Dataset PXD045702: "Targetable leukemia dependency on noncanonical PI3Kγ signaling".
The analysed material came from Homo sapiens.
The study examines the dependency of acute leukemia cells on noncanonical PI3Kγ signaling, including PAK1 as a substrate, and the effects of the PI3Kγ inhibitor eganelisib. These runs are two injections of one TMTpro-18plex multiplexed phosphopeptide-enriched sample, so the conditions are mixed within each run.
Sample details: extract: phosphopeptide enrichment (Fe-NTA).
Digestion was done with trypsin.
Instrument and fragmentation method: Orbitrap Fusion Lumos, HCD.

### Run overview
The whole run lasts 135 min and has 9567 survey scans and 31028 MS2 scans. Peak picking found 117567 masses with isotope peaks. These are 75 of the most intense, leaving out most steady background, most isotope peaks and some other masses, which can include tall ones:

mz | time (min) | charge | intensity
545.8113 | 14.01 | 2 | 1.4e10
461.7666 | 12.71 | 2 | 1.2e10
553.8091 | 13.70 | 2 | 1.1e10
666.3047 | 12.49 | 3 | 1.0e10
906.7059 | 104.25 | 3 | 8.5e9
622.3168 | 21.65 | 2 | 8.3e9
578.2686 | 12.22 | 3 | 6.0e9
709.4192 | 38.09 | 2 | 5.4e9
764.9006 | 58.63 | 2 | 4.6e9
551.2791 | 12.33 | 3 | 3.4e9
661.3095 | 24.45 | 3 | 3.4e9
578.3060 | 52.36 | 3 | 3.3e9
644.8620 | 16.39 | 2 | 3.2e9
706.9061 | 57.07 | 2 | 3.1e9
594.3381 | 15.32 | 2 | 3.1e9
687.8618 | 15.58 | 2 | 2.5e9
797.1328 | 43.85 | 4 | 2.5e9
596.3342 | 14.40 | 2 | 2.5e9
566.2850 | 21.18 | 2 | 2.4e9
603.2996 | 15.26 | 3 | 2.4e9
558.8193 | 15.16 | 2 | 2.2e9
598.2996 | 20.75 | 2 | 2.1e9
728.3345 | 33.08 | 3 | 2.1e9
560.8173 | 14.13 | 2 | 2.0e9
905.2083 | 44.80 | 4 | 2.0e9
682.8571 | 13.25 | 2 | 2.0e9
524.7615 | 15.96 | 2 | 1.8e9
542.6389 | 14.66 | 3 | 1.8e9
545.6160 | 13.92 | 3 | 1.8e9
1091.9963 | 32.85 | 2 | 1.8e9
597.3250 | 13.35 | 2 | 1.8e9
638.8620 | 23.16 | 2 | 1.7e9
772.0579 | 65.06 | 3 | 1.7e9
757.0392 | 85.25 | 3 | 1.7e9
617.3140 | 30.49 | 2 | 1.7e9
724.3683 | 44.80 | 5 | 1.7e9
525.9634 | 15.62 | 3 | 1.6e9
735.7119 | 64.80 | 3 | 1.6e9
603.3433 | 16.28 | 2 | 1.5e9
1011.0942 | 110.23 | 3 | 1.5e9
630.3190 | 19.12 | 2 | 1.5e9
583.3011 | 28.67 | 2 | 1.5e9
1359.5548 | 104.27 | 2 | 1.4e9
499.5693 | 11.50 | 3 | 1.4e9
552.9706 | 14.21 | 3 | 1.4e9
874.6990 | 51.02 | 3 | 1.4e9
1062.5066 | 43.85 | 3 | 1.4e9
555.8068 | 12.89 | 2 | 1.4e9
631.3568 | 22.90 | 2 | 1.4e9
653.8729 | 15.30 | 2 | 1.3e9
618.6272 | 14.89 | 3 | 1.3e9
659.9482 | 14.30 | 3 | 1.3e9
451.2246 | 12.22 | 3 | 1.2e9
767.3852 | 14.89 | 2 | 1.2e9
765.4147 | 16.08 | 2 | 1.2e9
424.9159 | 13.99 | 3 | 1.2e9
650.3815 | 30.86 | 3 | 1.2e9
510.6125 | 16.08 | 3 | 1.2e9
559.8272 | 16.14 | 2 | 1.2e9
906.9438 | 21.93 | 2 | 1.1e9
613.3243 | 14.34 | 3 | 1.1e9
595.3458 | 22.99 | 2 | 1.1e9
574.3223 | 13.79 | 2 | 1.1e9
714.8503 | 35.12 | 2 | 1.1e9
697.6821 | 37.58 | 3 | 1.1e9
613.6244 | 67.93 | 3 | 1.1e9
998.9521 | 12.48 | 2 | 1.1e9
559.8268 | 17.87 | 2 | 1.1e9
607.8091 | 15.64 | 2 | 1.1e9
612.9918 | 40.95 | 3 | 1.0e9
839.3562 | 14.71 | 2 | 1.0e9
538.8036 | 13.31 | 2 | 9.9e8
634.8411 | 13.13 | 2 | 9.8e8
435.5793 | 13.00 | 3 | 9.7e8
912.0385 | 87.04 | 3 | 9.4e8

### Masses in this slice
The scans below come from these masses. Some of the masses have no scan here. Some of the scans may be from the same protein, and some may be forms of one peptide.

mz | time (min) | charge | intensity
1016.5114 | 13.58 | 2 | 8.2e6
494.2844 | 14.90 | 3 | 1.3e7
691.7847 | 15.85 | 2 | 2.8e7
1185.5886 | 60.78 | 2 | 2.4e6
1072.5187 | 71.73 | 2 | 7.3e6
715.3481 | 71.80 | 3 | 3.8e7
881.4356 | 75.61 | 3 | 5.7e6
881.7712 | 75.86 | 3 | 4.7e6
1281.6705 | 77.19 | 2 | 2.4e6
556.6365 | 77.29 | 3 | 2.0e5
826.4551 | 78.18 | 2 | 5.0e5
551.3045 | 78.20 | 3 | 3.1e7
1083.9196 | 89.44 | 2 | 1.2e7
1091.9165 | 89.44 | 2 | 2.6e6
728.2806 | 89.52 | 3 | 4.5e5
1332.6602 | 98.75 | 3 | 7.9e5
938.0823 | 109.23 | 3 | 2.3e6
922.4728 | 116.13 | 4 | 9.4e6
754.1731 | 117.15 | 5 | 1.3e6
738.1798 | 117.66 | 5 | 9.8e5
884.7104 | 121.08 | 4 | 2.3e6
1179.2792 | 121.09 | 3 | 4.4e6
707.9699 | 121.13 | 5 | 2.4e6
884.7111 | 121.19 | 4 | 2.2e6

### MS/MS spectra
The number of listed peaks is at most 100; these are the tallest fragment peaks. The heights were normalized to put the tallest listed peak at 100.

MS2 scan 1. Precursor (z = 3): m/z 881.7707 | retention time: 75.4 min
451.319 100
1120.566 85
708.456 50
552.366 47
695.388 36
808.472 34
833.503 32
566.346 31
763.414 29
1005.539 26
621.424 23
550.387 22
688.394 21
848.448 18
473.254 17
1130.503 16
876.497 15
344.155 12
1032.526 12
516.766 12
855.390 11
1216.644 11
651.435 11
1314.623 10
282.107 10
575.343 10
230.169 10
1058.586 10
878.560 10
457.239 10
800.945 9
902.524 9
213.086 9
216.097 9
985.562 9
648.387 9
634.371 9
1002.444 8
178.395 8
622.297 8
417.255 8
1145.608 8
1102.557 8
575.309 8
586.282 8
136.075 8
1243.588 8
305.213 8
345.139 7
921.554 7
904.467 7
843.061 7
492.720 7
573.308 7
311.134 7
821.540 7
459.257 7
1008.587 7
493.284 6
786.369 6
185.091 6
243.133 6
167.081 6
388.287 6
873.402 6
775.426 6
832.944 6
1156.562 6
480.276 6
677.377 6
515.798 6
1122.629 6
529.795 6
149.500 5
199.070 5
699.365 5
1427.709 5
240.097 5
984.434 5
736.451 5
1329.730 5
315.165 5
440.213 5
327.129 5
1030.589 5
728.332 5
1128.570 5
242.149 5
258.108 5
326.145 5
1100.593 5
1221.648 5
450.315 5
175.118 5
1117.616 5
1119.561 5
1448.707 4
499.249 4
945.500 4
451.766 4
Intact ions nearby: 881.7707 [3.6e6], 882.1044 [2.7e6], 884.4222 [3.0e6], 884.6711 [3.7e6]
Candidates, best first:
#1 (tmtpro)-SNS(ph)LSEQLAINTS(ph)PDAVK(tmtpro) picked at isotope +1 - 0.70
#2 (tmtpro)-S(ph)NSLSEQLAINTS(ph)PDAVK(tmtpro) picked at isotope +1 - 0.25
Assigned peaks, taking the likeliest candidate: 305.213 tag ion; 327.129 internal-SEQ-H2O; 345.139 internal-SEQ; 417.255 y5++; 451.319 y1; 451.766 y6-H3PO4++; 550.387 y2; 575.309 b3-H3PO4; 621.424 y3; 688.394 b4-H3PO4; 736.451 y4; 775.426 b5-H3PO4; 786.369 b4; 833.503 y5; 855.390 b5-H2O; 873.402 b5; 902.524 y6-H3PO4; 904.467 b6-H3PO4; 984.434 b6-H2O; 1002.444 b6; 1032.526 b7-H3PO4; 1117.616 y8-H3PO4; 1130.503 b7; 1145.608 b8-H3PO4; 1216.644 b9-H3PO4; 1243.588 b8; 1314.623 b9; 1329.730 b10-H3PO4; 1427.709 b10

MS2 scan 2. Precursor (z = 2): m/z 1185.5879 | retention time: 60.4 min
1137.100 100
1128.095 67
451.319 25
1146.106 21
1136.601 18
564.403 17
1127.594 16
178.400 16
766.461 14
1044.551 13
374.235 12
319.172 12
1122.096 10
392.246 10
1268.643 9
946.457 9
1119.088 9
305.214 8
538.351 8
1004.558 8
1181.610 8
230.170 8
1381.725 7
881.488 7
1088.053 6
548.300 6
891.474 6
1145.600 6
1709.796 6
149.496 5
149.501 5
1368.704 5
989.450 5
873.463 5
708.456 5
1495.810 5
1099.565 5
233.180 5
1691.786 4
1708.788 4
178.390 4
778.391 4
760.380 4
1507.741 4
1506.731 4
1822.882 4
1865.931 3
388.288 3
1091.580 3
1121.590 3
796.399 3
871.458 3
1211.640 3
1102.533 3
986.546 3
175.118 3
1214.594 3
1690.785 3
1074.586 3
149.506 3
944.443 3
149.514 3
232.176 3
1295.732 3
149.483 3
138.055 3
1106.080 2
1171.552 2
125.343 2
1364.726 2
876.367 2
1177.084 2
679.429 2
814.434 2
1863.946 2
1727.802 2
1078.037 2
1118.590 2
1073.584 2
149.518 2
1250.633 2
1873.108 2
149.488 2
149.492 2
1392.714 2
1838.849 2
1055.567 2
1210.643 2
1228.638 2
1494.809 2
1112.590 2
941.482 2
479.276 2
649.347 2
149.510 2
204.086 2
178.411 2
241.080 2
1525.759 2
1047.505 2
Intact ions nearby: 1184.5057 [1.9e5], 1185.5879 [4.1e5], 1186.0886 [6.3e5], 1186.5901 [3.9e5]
Candidates, best first:
#1 (tmtpro)-SSS(ph)TELLSHYDSDIK(tmtpro) - 0.80
#2 (tmtpro)-SSST(ph)ELLSHYDSDIK(tmtpro) - 0.15
Assigned peaks, taking the likeliest candidate: 305.214 tag ion; 392.246 b1; 451.319 y1; 479.276 b2; 548.300 b3-H3PO4; 564.403 y2; 649.347 b4-H3PO4; 679.429 y3; 766.461 y4; 778.391 b5-H3PO4; 876.367 b5; 881.488 y5; 891.474 b6-H3PO4; 946.457 y13++; 989.450 b6; 1004.558 b7-H3PO4; 1044.551 y6; 1091.580 b8-H3PO4; 1102.533 b7; 1136.601 precursor-H3PO4++; 1171.552 b8-H2O; 1177.084 precursor-NH3++; 1181.610 y7; 1228.638 b9-H3PO4; 1250.633 y8-H2O; 1268.643 y8; 1381.725 y9; 1494.809 y10; 1506.731 b11-H3PO4; 1507.741 b11-H3PO4 iso1; 1708.788 b13-H3PO4; 1709.796 b13-H3PO4 iso1

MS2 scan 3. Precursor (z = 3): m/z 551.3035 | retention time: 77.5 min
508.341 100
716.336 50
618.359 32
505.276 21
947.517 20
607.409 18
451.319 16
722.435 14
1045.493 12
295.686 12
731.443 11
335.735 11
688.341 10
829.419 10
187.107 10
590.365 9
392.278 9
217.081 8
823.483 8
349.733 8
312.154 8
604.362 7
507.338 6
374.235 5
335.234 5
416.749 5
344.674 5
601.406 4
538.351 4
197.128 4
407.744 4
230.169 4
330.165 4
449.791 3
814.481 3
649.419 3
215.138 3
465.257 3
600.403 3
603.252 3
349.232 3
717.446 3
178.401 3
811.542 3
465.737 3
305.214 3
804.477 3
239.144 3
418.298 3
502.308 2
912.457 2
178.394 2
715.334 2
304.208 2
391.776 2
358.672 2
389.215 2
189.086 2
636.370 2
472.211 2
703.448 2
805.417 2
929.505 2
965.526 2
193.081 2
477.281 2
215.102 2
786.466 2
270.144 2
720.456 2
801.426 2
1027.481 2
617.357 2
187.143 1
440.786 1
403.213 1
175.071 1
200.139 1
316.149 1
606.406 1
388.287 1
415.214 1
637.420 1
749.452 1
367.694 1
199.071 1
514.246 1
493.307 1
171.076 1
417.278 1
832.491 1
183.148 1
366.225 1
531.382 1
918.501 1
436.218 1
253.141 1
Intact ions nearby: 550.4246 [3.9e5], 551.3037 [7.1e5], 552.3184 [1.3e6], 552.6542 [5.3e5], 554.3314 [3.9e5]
Candidates, best first:
#1 (tmtpro)-S(ph)MILTDVGK(tmtpro) - 0.99
Assigned peaks: 187.107 internal-DV-CO; 187.143 internal-LT-CO; 189.086 internal-TD-CO; 197.128 internal-LT-H2O; 199.071 internal-TD-H2O; 215.102 internal-DV; 215.138 internal-LT; 217.081 internal-TD; 304.208 y3++; 305.214 tag ion; 312.154 internal-LTD-H2O; 316.149 internal-TDV; 330.165 internal-LTD; 451.319 y1; 472.211 b1; 505.276 b2-H3PO4; 508.341 y2; 603.252 b2; 607.409 y3; 618.359 b3-H3PO4; 688.341 a3; 716.336 b3; 722.435 y4; 731.443 b4-H3PO4; 801.426 a4; 823.483 y5; 829.419 b4; 832.491 b5-H3PO4; 912.457 b5-H2O; 947.517 b6-H3PO4; 1027.481 b6-H2O; 1045.493 b6

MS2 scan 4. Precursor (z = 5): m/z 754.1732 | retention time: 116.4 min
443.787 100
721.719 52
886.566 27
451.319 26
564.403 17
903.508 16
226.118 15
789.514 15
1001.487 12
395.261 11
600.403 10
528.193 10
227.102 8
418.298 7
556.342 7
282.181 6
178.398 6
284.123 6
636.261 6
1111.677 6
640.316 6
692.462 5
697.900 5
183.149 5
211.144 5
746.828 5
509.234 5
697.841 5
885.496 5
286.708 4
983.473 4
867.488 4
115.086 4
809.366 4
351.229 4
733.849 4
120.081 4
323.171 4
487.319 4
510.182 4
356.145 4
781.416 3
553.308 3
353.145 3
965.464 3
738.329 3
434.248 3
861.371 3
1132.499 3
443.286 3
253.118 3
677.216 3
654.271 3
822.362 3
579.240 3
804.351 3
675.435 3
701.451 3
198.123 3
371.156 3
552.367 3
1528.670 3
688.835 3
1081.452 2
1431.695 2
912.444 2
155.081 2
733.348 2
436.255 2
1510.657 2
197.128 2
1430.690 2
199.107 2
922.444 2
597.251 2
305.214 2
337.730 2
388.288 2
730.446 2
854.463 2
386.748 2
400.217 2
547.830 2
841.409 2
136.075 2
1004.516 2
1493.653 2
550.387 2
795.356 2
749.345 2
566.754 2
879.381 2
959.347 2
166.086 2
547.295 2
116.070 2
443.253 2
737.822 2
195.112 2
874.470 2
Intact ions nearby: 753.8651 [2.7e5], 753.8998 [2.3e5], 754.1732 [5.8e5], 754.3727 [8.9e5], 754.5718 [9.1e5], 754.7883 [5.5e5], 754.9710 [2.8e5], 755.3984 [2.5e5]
Candidates, best first:
#1 (tmtpro)-LS(ph)LTSDPEEGDPLALGPES(ph)PGEPQPPQLK(tmtpro) - 0.98
Assigned peaks: 155.081 internal-GP; 183.149 internal-PL-CO; 195.112 internal-PP; 198.123 internal-PQ-CO; 199.107 internal-PE-CO; 211.144 internal-PL; 226.118 internal-PQ; 227.102 internal-PE; 282.181 internal-PLA; 284.123 internal-GPE; 305.214 tag ion; 323.171 internal-PQP; 356.145 internal-PEE; 386.748 y4-NH3++; 395.261 y4++; 418.298 b1; 436.255 internal-PPQL; 443.787 y5++; 451.319 y1; 487.319 b2-H3PO4; 509.234 internal-PGEPQ; 528.193 internal-PEEGD; 547.830 y7-NH3++; 556.342 y7++; 564.403 y2; 600.403 b3-H3PO4; 675.435 y3-NH3; 677.216 internal-PES(ph)PGE; 692.462 y3; 697.900 y10++; 701.451 b4-H3PO4; 789.514 y4; 886.566 y5; 903.508 b6-H3PO4; 983.473 b6-H2O; 1001.487 b6; 1111.677 y7; 1430.690 b11-H3PO4; 1431.695 b11-H3PO4 iso1; 1510.657 b11-H2O; 1528.670 b11

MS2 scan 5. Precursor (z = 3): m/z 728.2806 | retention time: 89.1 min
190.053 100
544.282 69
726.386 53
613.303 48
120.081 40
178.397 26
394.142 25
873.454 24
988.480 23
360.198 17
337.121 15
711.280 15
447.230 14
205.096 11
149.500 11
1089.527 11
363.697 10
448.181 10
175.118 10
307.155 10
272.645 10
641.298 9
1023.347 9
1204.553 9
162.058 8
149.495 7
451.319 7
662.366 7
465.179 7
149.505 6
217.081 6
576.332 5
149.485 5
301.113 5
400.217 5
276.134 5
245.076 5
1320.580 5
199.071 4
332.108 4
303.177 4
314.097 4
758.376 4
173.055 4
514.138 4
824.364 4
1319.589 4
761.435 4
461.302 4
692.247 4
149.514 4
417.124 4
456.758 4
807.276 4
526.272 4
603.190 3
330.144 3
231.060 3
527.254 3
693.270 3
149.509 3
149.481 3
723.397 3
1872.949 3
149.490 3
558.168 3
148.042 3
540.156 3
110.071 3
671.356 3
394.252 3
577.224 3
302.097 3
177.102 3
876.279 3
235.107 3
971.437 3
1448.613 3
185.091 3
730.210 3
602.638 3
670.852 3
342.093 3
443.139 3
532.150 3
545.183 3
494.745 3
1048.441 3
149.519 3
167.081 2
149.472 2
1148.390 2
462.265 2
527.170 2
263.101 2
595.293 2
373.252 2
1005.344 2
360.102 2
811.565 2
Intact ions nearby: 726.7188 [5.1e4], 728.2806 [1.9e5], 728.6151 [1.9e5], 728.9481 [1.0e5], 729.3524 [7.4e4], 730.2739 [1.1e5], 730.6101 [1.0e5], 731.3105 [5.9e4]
Candidates, best first:
#1 (ac)-M(ox)FGAGDEDDTDFLS(ph)PSGGAR - 0.99
Assigned peaks: 120.081 immonium F; 162.058 a1; 167.081 internal-PS-H2O; 173.055 internal-GD; 175.118 y1; 177.102 internal-FG-CO; 185.091 internal-PS; 190.053 b1; 199.071 internal-DT-H2O; 205.096 internal-FG; 217.081 internal-DT; 231.060 internal-DD; 235.107 internal-DF-CO; 245.076 internal-DE; 263.101 internal-DF; 272.645 y6++; 276.134 internal-FGA; 301.113 internal-GAGD; 302.097 internal-GDE; 303.177 y3; 307.155 y7-H3PO4++; 314.097 internal-DDT-H2O; 330.144 b3-CH4SO; 332.108 internal-DDT; 337.121 b2; 342.093 internal-DED-H2O; 360.102 internal-DED; 360.198 y4; 363.697 y8-H3PO4++; 394.142 b3; 417.124 internal-GDED; 447.230 y5; 465.179 b4; 494.745 y10-H3PO4++; 526.272 y6-H2O; 527.254 y6-NH3; 544.282 y6; 613.303 y7-H3PO4; 693.270 y7-H2O; 711.280 y7; 726.386 y8-H3PO4; 824.364 y8; 873.454 y9-H3PO4; 971.437 y9; 988.480 y10-H3PO4; 1089.527 y11-H3PO4; 1204.553 y12-H3PO4; 1319.589 y13-H3PO4; 1448.613 y14-H3PO4

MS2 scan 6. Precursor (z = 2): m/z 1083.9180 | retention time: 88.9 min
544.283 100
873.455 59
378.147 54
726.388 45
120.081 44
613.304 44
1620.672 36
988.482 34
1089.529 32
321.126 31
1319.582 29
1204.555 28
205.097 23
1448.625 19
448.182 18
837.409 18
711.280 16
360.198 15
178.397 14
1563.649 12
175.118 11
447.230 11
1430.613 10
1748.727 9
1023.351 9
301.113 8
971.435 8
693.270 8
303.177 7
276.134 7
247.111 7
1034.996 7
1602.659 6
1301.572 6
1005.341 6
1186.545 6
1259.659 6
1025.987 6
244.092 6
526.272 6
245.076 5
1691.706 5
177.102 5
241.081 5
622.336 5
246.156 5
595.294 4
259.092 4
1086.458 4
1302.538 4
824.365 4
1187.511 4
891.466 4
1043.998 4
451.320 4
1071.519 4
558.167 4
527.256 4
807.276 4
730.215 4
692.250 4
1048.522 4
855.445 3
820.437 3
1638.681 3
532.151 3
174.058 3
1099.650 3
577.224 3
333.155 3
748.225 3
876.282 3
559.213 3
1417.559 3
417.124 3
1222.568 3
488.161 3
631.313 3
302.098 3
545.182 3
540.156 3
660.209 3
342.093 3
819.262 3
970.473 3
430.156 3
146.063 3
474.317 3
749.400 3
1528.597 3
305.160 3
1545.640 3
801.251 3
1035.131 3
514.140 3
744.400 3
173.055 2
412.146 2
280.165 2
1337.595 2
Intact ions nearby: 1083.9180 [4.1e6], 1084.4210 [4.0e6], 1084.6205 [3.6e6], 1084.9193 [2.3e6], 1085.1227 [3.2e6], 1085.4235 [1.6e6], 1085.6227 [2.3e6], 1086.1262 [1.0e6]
Compared with scan 5, the neutral mass is about 16.00 Da lighter. Recurring here: scan 5's y1, y3, y4, y5, y6, y7, y8 and y9. Moved by the same mass: that scan's b1 to 174.058, b2 to 321.126, b3 to 378.147.
Candidates, best first:
#1 (ac)-MFGAGDEDDTDFLS(ph)PSGGAR - 0.99
Assigned peaks: 120.081 immonium F; 146.063 a1; 173.055 internal-GD; 174.058 b1; 175.118 y1; 177.102 internal-FG-CO; 205.097 internal-FG; 244.092 internal-AGD; 245.076 internal-DE; 246.156 y2; 276.134 internal-FGA; 301.113 internal-GAGD; 302.098 internal-GDE; 303.177 y3; 321.126 b2; 333.155 internal-FGAG; 360.198 y4; 378.147 b3; 417.124 internal-GDED; 447.230 y5; 526.272 y6-H2O; 527.256 y6-NH3; 544.283 y6; 613.304 y7-H3PO4; 693.270 y7-H2O; 711.280 y7; 726.388 y8-H3PO4; 824.365 y8; 873.455 y9-H3PO4; 971.435 y9; 988.482 y10-H3PO4; 1086.458 y10; 1089.529 y11-H3PO4; 1187.511 y11; 1204.555 y12-H3PO4; 1302.538 y12; 1319.582 y13-H3PO4; 1417.559 y13; 1448.625 y14-H3PO4; 1528.597 y14-H2O; 1563.649 y15-H3PO4; 1620.672 y16-H3PO4; 1691.706 y17-H3PO4; 1748.727 y18-H3PO4

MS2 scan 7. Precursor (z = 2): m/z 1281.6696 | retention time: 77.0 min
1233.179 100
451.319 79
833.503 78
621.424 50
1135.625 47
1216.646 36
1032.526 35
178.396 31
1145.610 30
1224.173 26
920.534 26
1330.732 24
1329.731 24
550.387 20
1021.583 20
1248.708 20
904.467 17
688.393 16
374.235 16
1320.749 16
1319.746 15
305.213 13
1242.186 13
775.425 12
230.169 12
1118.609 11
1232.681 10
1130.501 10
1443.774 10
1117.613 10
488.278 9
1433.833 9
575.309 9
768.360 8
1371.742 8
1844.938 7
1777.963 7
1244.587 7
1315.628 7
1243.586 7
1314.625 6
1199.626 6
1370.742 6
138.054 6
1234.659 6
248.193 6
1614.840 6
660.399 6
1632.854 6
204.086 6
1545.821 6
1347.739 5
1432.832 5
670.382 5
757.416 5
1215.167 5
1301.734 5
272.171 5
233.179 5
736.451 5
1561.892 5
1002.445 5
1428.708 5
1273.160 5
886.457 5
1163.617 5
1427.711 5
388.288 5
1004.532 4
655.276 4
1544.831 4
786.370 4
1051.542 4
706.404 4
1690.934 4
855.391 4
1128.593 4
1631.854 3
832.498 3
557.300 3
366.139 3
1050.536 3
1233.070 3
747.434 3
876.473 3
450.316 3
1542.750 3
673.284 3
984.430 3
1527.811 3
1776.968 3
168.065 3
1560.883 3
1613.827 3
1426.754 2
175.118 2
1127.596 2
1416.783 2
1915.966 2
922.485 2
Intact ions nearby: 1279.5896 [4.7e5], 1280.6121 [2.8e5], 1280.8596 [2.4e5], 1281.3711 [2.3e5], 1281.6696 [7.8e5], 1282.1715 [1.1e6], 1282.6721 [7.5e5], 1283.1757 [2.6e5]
Candidates, best first:
#1 (tmtpro)-S(ph)NSLSEQLAINTSPDAVK(tmtpro) - 0.99
Assigned peaks: 305.213 tag ion; 451.319 y1; 488.278 b2-H3PO4; 550.387 y2; 575.309 b3-H3PO4; 621.424 y3; 655.276 b3-H2O; 673.284 b3; 688.393 b4-H3PO4; 736.451 y4; 768.360 b4-H2O; 775.425 b5-H3PO4; 786.370 b4; 833.503 y5; 855.391 b5-H2O; 904.467 b6-H3PO4; 920.534 y6; 984.430 b6-H2O; 1002.445 b6; 1021.583 y7; 1032.526 b7-H3PO4; 1117.613 y8-H2O; 1118.609 y8-H2O iso1; 1130.501 b7; 1135.625 y8; 1145.610 b8-H3PO4; 1216.646 b9-H3PO4; 1232.681 precursor-H3PO4++; 1243.586 b8; 1244.587 b8 iso1; 1248.708 y9; 1273.160 precursor-NH3++; 1301.734 y10-H2O; 1314.625 b9; 1315.628 b9 iso1; 1319.746 y10; 1320.749 y10 iso1; 1329.731 b10-H3PO4; 1330.732 b10-H3PO4 iso1; 1427.711 b10; 1428.708 b10 iso1; 1432.832 y11; 1433.833 y11 iso1; 1443.774 b11-H3PO4; 1544.831 b12-H3PO4; 1560.883 y12; 1631.854 b13-H3PO4; 1632.854 b13-H3PO4 iso1; 1776.968 y14

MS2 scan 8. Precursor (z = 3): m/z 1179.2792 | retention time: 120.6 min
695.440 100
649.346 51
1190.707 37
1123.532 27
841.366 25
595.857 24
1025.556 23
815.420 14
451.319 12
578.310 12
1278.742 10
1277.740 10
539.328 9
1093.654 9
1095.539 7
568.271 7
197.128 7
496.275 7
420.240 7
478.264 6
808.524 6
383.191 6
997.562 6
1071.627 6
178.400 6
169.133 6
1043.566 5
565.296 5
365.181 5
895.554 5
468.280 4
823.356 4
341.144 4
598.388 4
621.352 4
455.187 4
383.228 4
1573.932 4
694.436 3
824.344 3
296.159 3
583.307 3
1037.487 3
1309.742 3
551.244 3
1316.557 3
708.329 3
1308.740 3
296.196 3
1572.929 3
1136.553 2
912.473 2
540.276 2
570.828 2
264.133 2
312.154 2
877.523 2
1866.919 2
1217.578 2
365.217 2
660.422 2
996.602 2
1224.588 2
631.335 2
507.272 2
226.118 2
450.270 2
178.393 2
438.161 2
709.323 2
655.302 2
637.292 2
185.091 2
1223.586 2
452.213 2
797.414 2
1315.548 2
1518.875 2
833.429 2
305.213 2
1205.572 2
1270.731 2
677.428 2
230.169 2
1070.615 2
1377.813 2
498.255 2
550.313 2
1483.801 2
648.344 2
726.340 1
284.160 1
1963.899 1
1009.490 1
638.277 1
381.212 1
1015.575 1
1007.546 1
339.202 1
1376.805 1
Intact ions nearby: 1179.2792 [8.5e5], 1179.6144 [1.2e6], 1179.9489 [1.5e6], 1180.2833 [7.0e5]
Candidates, best first:
#1 (tmtpro)-DSAAPS(ph)PIPGADNLSADPVVSPPTSIPFK(tmtpro) - 0.90
#2 (tmtpro)-DSAAPSPIPGADNLS(ph)ADPVVSPPTSIPFK(tmtpro) - 0.05
Assigned peaks, taking the likeliest candidate: 169.133 internal-PV-CO; 185.091 internal-SP; 197.128 internal-PV; 226.118 internal-PGA; 284.160 internal-VSP; 296.159 internal-PPT; 296.196 internal-PVV; 305.213 tag ion; 312.154 internal-DPV; 339.202 internal-IPGA; 341.144 internal-PGAD; 365.217 internal-PIPG; 381.212 internal-VSPP; 383.191 internal-ADPV; 383.228 internal-PVVS; 420.240 b1; 451.319 y1; 455.187 internal-PGADN; 496.275 internal-PPTSI; 507.272 b2; 550.313 a3; 568.271 internal-PGADNL; 578.310 b3; 595.857 y8++; 598.388 y2; 621.352 a4; 631.335 b4-H2O; 649.346 b4; 677.428 y3-H2O; 695.440 y3; 808.524 y4; 815.420 b6-H3PO4; 895.554 y5; 912.473 b7-H3PO4; 996.602 y6; 1025.556 b8-H3PO4; 1093.654 y7; 1095.539 a8; 1123.532 b8; 1190.707 y8; 1277.740 y9; 1278.742 y9 iso1; 1376.805 y10; 1377.813 y10 iso1; 1572.929 y12; 1573.932 y12 iso1; 1963.899 b17

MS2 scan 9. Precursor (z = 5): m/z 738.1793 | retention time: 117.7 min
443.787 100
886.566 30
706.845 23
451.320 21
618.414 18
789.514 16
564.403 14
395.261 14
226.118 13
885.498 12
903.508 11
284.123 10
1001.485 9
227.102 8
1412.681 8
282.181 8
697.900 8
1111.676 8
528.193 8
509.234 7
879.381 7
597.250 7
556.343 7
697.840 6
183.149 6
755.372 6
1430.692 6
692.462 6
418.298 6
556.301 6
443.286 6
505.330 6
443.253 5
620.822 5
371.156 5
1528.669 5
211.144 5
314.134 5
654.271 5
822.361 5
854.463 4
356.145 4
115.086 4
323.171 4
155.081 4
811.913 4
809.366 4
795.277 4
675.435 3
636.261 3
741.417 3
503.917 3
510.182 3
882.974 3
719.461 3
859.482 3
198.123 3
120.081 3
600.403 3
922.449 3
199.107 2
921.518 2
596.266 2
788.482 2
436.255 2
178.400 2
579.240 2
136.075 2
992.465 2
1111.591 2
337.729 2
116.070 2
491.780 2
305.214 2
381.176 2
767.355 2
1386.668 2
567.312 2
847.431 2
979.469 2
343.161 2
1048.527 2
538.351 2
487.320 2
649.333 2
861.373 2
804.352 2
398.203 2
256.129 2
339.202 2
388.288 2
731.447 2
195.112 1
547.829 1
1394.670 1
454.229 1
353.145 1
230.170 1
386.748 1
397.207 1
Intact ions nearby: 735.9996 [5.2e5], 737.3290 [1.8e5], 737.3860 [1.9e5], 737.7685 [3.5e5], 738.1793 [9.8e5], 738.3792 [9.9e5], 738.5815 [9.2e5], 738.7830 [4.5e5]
Against scan 4, this peptide measures about 79.97 Da lighter. Recurring here: scan 4's y3, y4, y4++, y5, y5++, y7, y7++ and y10++.
Candidates, best first:
#1 (tmtpro)-LSLTS(ph)DPEEGDPLALGPESPGEPQPPQLK(tmtpro) - 0.95
Assigned peaks: 155.081 internal-GP; 183.149 internal-PL-CO; 195.112 internal-PP; 198.123 internal-PQ-CO; 199.107 internal-PE-CO; 211.144 internal-PL; 226.118 internal-PQ; 227.102 internal-PE; 282.181 internal-PLA; 284.123 internal-GPE; 305.214 tag ion; 314.134 internal-PES; 323.171 internal-PQP; 339.202 internal-PQL; 356.145 internal-PEE; 371.156 internal-GPES; 381.176 internal-PGEP; 386.748 y4-NH3++; 395.261 y4++; 397.207 internal-DPLA; 418.298 b1; 436.255 internal-PPQL; 443.787 y5++; 451.320 y1; 487.320 b2-H2O; 505.330 b2; 509.234 internal-PGEPQ; 528.193 internal-PEEGD; 547.829 y7-NH3++; 556.343 y7++; 564.403 y2; 597.250 internal-PESPGE; 600.403 b3-H2O; 618.414 b3; 675.435 y3-NH3; 692.462 y3; 697.900 y10++; 719.461 b4; 741.417 y11++; 788.482 b5-H3PO4; 789.514 y4; 854.463 y13++; 882.974 y14++; 886.566 y5; 903.508 b6-H3PO4; 1001.485 b6; 1111.676 y7; 1430.692 b11-H3PO4; 1528.669 b11

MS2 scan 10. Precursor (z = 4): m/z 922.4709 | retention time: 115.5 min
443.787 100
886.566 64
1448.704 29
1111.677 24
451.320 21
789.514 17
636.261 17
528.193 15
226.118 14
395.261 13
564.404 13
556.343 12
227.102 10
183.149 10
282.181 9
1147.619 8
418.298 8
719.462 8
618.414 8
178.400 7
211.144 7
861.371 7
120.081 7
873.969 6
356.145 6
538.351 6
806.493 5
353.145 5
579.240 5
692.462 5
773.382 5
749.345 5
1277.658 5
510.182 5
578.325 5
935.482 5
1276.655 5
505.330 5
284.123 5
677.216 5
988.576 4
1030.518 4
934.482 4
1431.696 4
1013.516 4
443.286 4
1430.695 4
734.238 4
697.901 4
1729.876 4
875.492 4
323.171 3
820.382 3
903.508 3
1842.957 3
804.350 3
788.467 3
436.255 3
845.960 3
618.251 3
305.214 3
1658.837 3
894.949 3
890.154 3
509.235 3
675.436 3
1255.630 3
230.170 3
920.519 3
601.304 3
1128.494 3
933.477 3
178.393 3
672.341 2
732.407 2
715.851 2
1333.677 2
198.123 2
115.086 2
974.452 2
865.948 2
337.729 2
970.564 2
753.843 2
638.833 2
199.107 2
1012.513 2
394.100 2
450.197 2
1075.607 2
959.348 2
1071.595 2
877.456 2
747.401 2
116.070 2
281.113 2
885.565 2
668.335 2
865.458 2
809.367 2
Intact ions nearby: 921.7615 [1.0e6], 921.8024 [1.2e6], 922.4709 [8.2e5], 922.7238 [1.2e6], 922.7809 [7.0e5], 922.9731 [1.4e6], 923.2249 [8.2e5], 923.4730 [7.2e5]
Same neutral mass as scan 9, in a different charge state, but 2 min earlier. A modification may sit on another residue here, which would move the fragments between the two sites. Recurring here: that scan's y3, y4, y4++, y5, y5++, y7, y7++ and y10++.
Candidates, best first:
#1 (tmtpro)-LSLTSDPEEGDPLALGPES(ph)PGEPQPPQLK(tmtpro) - 0.99
Assigned peaks: 183.149 internal-PL-CO; 198.123 internal-PQ-CO; 199.107 internal-PE-CO; 211.144 internal-PL; 226.118 internal-PQ; 227.102 internal-PE; 282.181 internal-PLA; 284.123 internal-GPE; 305.214 tag ion; 323.171 internal-PQP; 356.145 internal-PEE; 394.100 internal-PES(ph); 395.261 y4++; 418.298 b1; 436.255 internal-PPQL; 443.787 y5++; 451.320 y1; 505.330 b2; 509.235 internal-PGEPQ; 528.193 internal-PEEGD; 556.343 y7++; 564.404 y2; 618.414 b3; 675.436 y3-NH3; 677.216 internal-PES(ph)PGE; 692.462 y3; 697.901 y10++; 719.462 b4; 732.407 y11-H3PO4++; 789.514 y4; 806.493 b5; 873.969 y14-H3PO4++; 886.566 y5; 903.508 b6-H2O; 1111.677 y7; 1147.619 b8; 1276.655 b9; 1277.658 b9 iso1; 1333.677 b10; 1430.695 b11-H2O; 1431.696 b11-H2O iso1; 1448.704 b11; 1658.837 b13; 1729.876 b14; 1842.957 b15

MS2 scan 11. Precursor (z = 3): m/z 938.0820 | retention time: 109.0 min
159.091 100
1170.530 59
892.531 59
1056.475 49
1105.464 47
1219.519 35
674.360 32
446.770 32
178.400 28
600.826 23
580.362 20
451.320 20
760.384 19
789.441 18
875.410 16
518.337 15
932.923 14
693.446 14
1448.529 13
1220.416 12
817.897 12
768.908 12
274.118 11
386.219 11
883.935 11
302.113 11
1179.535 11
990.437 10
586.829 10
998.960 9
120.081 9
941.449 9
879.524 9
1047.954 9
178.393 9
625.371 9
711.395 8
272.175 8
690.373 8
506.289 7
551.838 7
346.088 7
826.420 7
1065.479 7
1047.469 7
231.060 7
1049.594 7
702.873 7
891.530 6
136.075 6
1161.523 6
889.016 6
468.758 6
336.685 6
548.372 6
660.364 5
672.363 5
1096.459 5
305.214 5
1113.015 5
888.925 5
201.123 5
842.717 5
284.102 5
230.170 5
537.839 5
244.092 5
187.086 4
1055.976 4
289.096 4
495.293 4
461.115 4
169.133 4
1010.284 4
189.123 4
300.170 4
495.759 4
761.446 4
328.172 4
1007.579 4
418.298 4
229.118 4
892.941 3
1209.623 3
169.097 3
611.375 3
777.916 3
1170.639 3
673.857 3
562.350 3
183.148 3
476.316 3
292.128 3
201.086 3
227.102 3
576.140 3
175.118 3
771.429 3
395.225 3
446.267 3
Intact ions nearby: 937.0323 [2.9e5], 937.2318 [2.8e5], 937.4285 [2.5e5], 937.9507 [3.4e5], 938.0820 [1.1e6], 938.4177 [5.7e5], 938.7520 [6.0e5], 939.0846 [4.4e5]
Candidates, best first:
#1 (tmtpro)-GRPPPT(ph)PLFGDDDDDDDIDWLG - 0.99
Assigned peaks: 120.081 immonium F; 159.091 immonium W; 189.123 y2; 201.123 internal-DI-CO; 229.118 internal-DI; 231.060 internal-DD; 272.175 internal-WL-CO; 274.118 internal-DW-CO; 300.170 internal-WL; 302.113 internal-DW; 305.214 tag ion; 346.088 internal-DDD; 446.770 b6-H3PO4++; 461.115 internal-DDDD; 495.293 b7-H3PO4++; 495.759 b6++; 518.337 b2; 551.838 b8-H3PO4++; 600.826 b8++; 625.371 b9-H3PO4++; 674.360 b9++; 702.873 b10++; 711.395 b11-H3PO4++; 760.384 b11++; 768.908 b12-H3PO4++; 817.897 b12++; 826.420 b13-H3PO4++; 875.410 b13++; 883.935 b14-H3PO4++; 892.531 b6-H3PO4; 932.923 b14++; 941.449 b15-H3PO4++; 990.437 b15++; 998.960 b16-H3PO4++; 1047.954 b16++; 1056.475 b17-H3PO4++; 1096.459 b17-H2O++; 1105.464 b17++; 1113.015 b18-H3PO4++; 1170.530 b19-H3PO4++; 1219.519 b19++

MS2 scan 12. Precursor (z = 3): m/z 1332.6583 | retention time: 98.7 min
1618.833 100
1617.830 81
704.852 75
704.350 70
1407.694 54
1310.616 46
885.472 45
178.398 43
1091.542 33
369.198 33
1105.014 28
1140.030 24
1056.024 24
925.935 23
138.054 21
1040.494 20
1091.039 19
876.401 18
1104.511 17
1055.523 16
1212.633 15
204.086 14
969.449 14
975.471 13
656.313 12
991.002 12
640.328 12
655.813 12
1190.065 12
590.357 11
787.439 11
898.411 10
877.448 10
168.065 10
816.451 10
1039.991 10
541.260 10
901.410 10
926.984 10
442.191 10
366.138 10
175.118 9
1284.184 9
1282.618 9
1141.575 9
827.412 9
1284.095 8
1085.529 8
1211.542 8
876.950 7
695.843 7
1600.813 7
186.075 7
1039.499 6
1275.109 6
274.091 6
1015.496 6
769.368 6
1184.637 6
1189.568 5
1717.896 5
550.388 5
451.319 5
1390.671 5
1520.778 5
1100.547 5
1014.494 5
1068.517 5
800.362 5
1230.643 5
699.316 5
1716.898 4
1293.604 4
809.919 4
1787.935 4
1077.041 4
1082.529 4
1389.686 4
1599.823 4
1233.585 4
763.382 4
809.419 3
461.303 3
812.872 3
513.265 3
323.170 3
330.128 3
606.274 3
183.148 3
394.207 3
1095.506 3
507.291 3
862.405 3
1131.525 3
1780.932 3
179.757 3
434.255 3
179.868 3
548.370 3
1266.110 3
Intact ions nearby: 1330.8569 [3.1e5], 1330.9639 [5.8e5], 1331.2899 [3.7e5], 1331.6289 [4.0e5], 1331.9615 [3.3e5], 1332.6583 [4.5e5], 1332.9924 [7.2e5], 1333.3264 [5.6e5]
Candidates, best first:
#1 (tmtpro)-ERPES(ph)PMVPSEQVVEEAVPLPPQALTTSQDGHR picked at isotope +1 - 0.99
Assigned peaks: 175.118 y1; 323.170 internal-PPQ; 330.128 internal-EEA; 369.198 y3; 394.207 internal-PPQA; 434.255 b1; 442.191 internal-PSEQ; 507.291 internal-PPQAL; 541.260 internal-PSEQV; 590.357 b2; 606.274 b7++; 640.328 internal-PSEQVV; 655.813 b8++; 656.313 b8++ iso1; 695.843 y13-NH3++; 699.316 y6; 763.382 b11-H3PO4++; 800.362 y7; 809.419 y15++; 809.919 y15++ iso1; 816.451 b4; 827.412 b12-H3PO4++; 876.401 b12++; 876.950 b13-H3PO4++; 877.448 b13-H3PO4++ iso1; 885.472 b5-H3PO4; 901.410 y8; 925.935 b13++; 975.471 b14++; 991.002 b15-H3PO4++; 1014.494 y9; 1015.496 y9 iso1; 1039.991 b15++; 1040.494 b15++ iso1; 1055.523 b16-H3PO4++; 1056.024 b16-H3PO4++ iso1; 1085.529 y10; 1091.039 b17-H3PO4++; 1091.542 b17-H3PO4++ iso1; 1095.506 b16-H2O++; 1104.511 b16++; 1105.014 b16++ iso1; 1131.525 b17-NH3++; 1140.030 b17++; 1189.568 b18++; 1190.065 b18++ iso1; 1211.542 b7; 1212.633 b8-H3PO4; 1282.618 a8; 1310.616 b8; 1389.686 y13-H2O; 1390.671 y13-NH3; 1520.778 y14; 1599.823 y15-H2O; 1600.813 y15-NH3; 1617.830 y15; 1618.833 y15 iso1; 1716.898 y16; 1717.896 y16 iso1; 1787.935 y17

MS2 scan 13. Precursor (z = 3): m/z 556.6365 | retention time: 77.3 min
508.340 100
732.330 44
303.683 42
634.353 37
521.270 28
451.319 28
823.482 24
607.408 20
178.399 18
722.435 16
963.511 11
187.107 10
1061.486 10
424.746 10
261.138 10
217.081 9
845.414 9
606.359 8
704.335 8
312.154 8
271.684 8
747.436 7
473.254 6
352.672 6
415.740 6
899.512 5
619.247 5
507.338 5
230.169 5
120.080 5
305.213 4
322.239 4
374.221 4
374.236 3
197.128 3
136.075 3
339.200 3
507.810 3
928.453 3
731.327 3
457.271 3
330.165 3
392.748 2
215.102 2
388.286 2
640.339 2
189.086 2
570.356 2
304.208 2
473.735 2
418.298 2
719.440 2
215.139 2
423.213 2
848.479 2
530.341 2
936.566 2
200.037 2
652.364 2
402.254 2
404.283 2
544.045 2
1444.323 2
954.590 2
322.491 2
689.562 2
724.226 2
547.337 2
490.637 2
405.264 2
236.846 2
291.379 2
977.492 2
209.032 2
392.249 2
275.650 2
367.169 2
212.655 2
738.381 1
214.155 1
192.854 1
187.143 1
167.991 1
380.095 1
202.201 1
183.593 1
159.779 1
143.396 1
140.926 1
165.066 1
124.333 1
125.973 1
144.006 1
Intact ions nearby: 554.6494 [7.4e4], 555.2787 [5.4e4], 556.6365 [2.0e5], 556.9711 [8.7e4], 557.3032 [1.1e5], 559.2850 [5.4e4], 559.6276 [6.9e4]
Against scan 3, the neutral mass is about 16.00 Da heavier. The peaks in common include scan 3's y1, y2, y3, y3++, y4 and y5. Moved by the same mass: that scan's b2 to 619.247, b3 to 732.330, b4 to 845.414, b6 to 1061.486.
Candidates, best first:
#1 (tmtpro)-S(ph)M(ox)ILTDVGK(tmtpro) - 0.99
Assigned peaks: 187.107 internal-DV-CO; 187.143 internal-LT-CO; 189.086 internal-TD-CO; 197.128 internal-LT-H2O; 215.102 internal-DV; 215.139 internal-LT; 217.081 internal-TD; 304.208 y3++; 305.213 tag ion; 312.154 internal-LTD-H2O; 330.165 internal-LTD; 451.319 y1; 508.340 y2; 521.270 b2-H3PO4; 607.408 y3; 619.247 b2; 634.353 b3-H3PO4; 704.335 a3; 722.435 y4; 732.330 b3; 747.436 b4-H3PO4; 823.482 y5; 845.414 b4; 848.479 b5-H3PO4; 928.453 b5-H2O; 936.566 y6; 963.511 b6-H3PO4; 1061.486 b6

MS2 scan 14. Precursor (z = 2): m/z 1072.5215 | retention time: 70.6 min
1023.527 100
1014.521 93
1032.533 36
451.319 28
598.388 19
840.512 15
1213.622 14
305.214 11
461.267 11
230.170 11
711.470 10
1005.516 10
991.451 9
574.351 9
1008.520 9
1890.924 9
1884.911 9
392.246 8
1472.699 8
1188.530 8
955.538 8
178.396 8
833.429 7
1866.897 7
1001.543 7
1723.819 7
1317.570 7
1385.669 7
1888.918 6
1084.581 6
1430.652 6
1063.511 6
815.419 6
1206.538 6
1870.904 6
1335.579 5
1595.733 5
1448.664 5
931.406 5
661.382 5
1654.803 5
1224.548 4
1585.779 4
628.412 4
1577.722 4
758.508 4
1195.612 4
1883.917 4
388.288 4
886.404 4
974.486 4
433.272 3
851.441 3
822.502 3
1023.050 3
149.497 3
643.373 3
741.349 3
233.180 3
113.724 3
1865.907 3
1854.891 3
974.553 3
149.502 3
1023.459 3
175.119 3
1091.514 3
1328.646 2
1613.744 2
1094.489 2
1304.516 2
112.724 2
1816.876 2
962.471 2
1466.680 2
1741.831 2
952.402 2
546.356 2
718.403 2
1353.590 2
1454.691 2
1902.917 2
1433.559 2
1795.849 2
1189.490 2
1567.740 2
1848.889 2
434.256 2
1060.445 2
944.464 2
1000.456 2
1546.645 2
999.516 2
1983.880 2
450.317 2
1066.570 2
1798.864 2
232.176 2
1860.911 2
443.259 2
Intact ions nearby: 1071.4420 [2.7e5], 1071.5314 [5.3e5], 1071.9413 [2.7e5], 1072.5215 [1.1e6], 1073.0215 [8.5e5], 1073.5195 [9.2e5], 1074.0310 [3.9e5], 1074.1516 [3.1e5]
Candidates, best first:
#1 (tmtpro)-SS(ph)LSGDEEDELFK(tmtpro) - 0.99
Assigned peaks: 305.214 tag ion; 392.246 b1; 451.319 y1; 461.267 b2-H3PO4; 574.351 b3-H3PO4; 598.388 y2; 661.382 b4-H3PO4; 711.470 y3; 718.403 b5-H3PO4; 741.349 b4-H2O; 822.502 y4-H2O; 833.429 b6-H3PO4; 840.512 y4; 931.406 b6; 955.538 y5; 962.471 b7-H3PO4; 1023.527 precursor-H3PO4++; 1060.445 b7; 1063.511 precursor-H2O++; 1066.570 y6-H2O; 1084.581 y6; 1091.514 b8-H3PO4; 1189.490 b8; 1195.612 y7-H2O; 1206.538 b9-H3PO4; 1213.622 y7; 1304.516 b9; 1328.646 y8; 1335.579 b10-H3PO4; 1385.669 y9; 1433.559 b10; 1448.664 b11-H3PO4; 1454.691 y10-H2O; 1472.699 y10; 1546.645 b11; 1585.779 y11; 1595.733 b12-H3PO4; 1654.803 y12-H3PO4

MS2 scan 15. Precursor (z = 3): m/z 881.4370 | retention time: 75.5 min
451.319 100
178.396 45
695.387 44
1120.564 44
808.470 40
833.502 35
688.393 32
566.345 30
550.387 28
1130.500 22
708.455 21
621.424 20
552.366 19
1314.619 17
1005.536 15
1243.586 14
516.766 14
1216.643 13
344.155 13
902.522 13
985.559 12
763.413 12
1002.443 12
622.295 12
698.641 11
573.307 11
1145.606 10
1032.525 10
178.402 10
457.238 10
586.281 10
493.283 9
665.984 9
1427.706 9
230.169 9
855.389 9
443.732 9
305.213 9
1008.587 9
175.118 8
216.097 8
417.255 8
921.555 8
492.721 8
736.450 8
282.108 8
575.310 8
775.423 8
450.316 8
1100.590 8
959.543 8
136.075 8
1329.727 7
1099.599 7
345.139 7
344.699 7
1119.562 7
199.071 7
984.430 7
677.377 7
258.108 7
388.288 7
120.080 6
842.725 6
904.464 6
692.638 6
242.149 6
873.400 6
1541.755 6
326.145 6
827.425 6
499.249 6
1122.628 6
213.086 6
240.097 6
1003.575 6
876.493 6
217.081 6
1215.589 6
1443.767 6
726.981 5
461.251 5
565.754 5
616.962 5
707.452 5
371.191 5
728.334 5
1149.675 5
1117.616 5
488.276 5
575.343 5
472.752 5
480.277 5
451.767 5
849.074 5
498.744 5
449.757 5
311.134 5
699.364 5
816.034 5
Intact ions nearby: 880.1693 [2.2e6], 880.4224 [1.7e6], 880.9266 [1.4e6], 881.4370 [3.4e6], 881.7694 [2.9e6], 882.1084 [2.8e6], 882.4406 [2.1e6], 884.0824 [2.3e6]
Candidates, best first:
#1 (tmtpro)-S(ph)NSLSEQLAINTS(ph)PDAVK(tmtpro) - 0.50
#2 (tmtpro)-SNS(ph)LSEQLAINTS(ph)PDAVK(tmtpro) - 0.50
Assigned peaks, taking the likeliest candidate: 305.213 tag ion; 345.139 internal-SEQ; 371.191 internal-EQL; 417.255 y5++; 451.319 y1; 451.767 y6-H3PO4++; 488.276 b2-H3PO4; 550.387 y2; 575.310 b3-H3PO4; 621.424 y3; 688.393 b4-H3PO4; 736.450 y4; 775.423 b5-H3PO4; 833.502 y5; 855.389 b5-H2O; 873.400 b5; 902.522 y6-H3PO4; 904.464 b6-H3PO4; 984.430 b6-H2O; 1002.443 b6; 1003.575 y7-H3PO4; 1032.525 b7-H3PO4; 1117.616 y8-H3PO4; 1130.500 b7; 1145.606 b8-H3PO4; 1215.589 y8; 1216.643 b9-H3PO4; 1243.586 b8; 1314.619 b9; 1329.727 b10-H3PO4; 1427.706 b10; 1443.767 b11-H3PO4; 1541.755 b11

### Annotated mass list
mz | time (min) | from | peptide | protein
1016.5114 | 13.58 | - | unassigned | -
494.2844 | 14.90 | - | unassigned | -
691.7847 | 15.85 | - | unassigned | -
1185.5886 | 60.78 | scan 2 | (tmtpro)-SSS(ph)TELLSHYDSDIK(tmtpro) (site uncertain) | ARHGAP15
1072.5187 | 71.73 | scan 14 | (tmtpro)-SS(ph)LSGDEEDELFK(tmtpro) | FKBP15
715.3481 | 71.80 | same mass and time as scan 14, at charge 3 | (tmtpro)-SS(ph)LSGDEEDELFK(tmtpro) | FKBP15
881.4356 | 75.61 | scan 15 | (tmtpro)-S(ph)NSLSEQLAINTS(ph)PDAVK(tmtpro) (site uncertain) | FKBP15
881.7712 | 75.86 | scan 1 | (tmtpro)-SNS(ph)LSEQLAINTS(ph)PDAVK(tmtpro) picked at isotope +1 (site uncertain) | FKBP15
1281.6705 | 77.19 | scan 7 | (tmtpro)-S(ph)NSLSEQLAINTSPDAVK(tmtpro) | FKBP15
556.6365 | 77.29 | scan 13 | (tmtpro)-S(ph)M(ox)ILTDVGK(tmtpro) | ARHGAP15
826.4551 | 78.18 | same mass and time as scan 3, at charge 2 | (tmtpro)-S(ph)MILTDVGK(tmtpro) | ARHGAP15
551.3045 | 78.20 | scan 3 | (tmtpro)-S(ph)MILTDVGK(tmtpro) | ARHGAP15
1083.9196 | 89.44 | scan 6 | (ac)-MFGAGDEDDTDFLS(ph)PSGGAR | FKBP15
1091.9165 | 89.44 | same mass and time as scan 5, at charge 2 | (ac)-M(ox)FGAGDEDDTDFLS(ph)PSGGAR | FKBP15
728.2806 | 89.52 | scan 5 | (ac)-M(ox)FGAGDEDDTDFLS(ph)PSGGAR | FKBP15
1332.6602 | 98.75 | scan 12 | (tmtpro)-ERPES(ph)PMVPSEQVVEEAVPLPPQALTTSQDGHR picked at isotope +1 | FKBP15
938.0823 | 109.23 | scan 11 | (tmtpro)-GRPPPT(ph)PLFGDDDDDDDIDWLG | FKBP15
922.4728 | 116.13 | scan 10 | (tmtpro)-LSLTSDPEEGDPLALGPES(ph)PGEPQPPQLK(tmtpro) | FKBP15
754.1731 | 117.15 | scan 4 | (tmtpro)-LS(ph)LTSDPEEGDPLALGPES(ph)PGEPQPPQLK(tmtpro) | FKBP15
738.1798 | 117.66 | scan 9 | (tmtpro)-LSLTS(ph)DPEEGDPLALGPESPGEPQPPQLK(tmtpro) | FKBP15
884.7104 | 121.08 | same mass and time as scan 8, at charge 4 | (tmtpro)-DSAAPS(ph)PIPGADNLSADPVVSPPTSIPFK(tmtpro) (site uncertain) | FKBP15
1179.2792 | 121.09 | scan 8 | (tmtpro)-DSAAPS(ph)PIPGADNLSADPVVSPPTSIPFK(tmtpro) (site uncertain) | FKBP15
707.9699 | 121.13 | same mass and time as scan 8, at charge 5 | (tmtpro)-DSAAPS(ph)PIPGADNLSADPVVSPPTSIPFK(tmtpro) (site uncertain) | FKBP15
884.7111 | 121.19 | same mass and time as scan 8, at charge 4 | (tmtpro)-DSAAPS(ph)PIPGADNLSADPVVSPPTSIPFK(tmtpro) (site uncertain) | FKBP15

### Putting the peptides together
- Scans 1, 4, 5, 6, 7, 8, 9, 10, 11, 12, 14 and 15: 7 peptides of FK506-binding protein 15 (FKBP15, Q5T1M5). These scans cover residues 1-20, 306-334, 344-361, 975-1007, 1096-1124, 1161-1173 and 1198-1219 of its 1219 residues.
- Scans 2, 3 and 13: 2 peptides of Rho GTPase-activating protein 15 (ARHGAP15, Q53QZ3). These scans cover residues 43-51 and 210-224 of its 475 residues.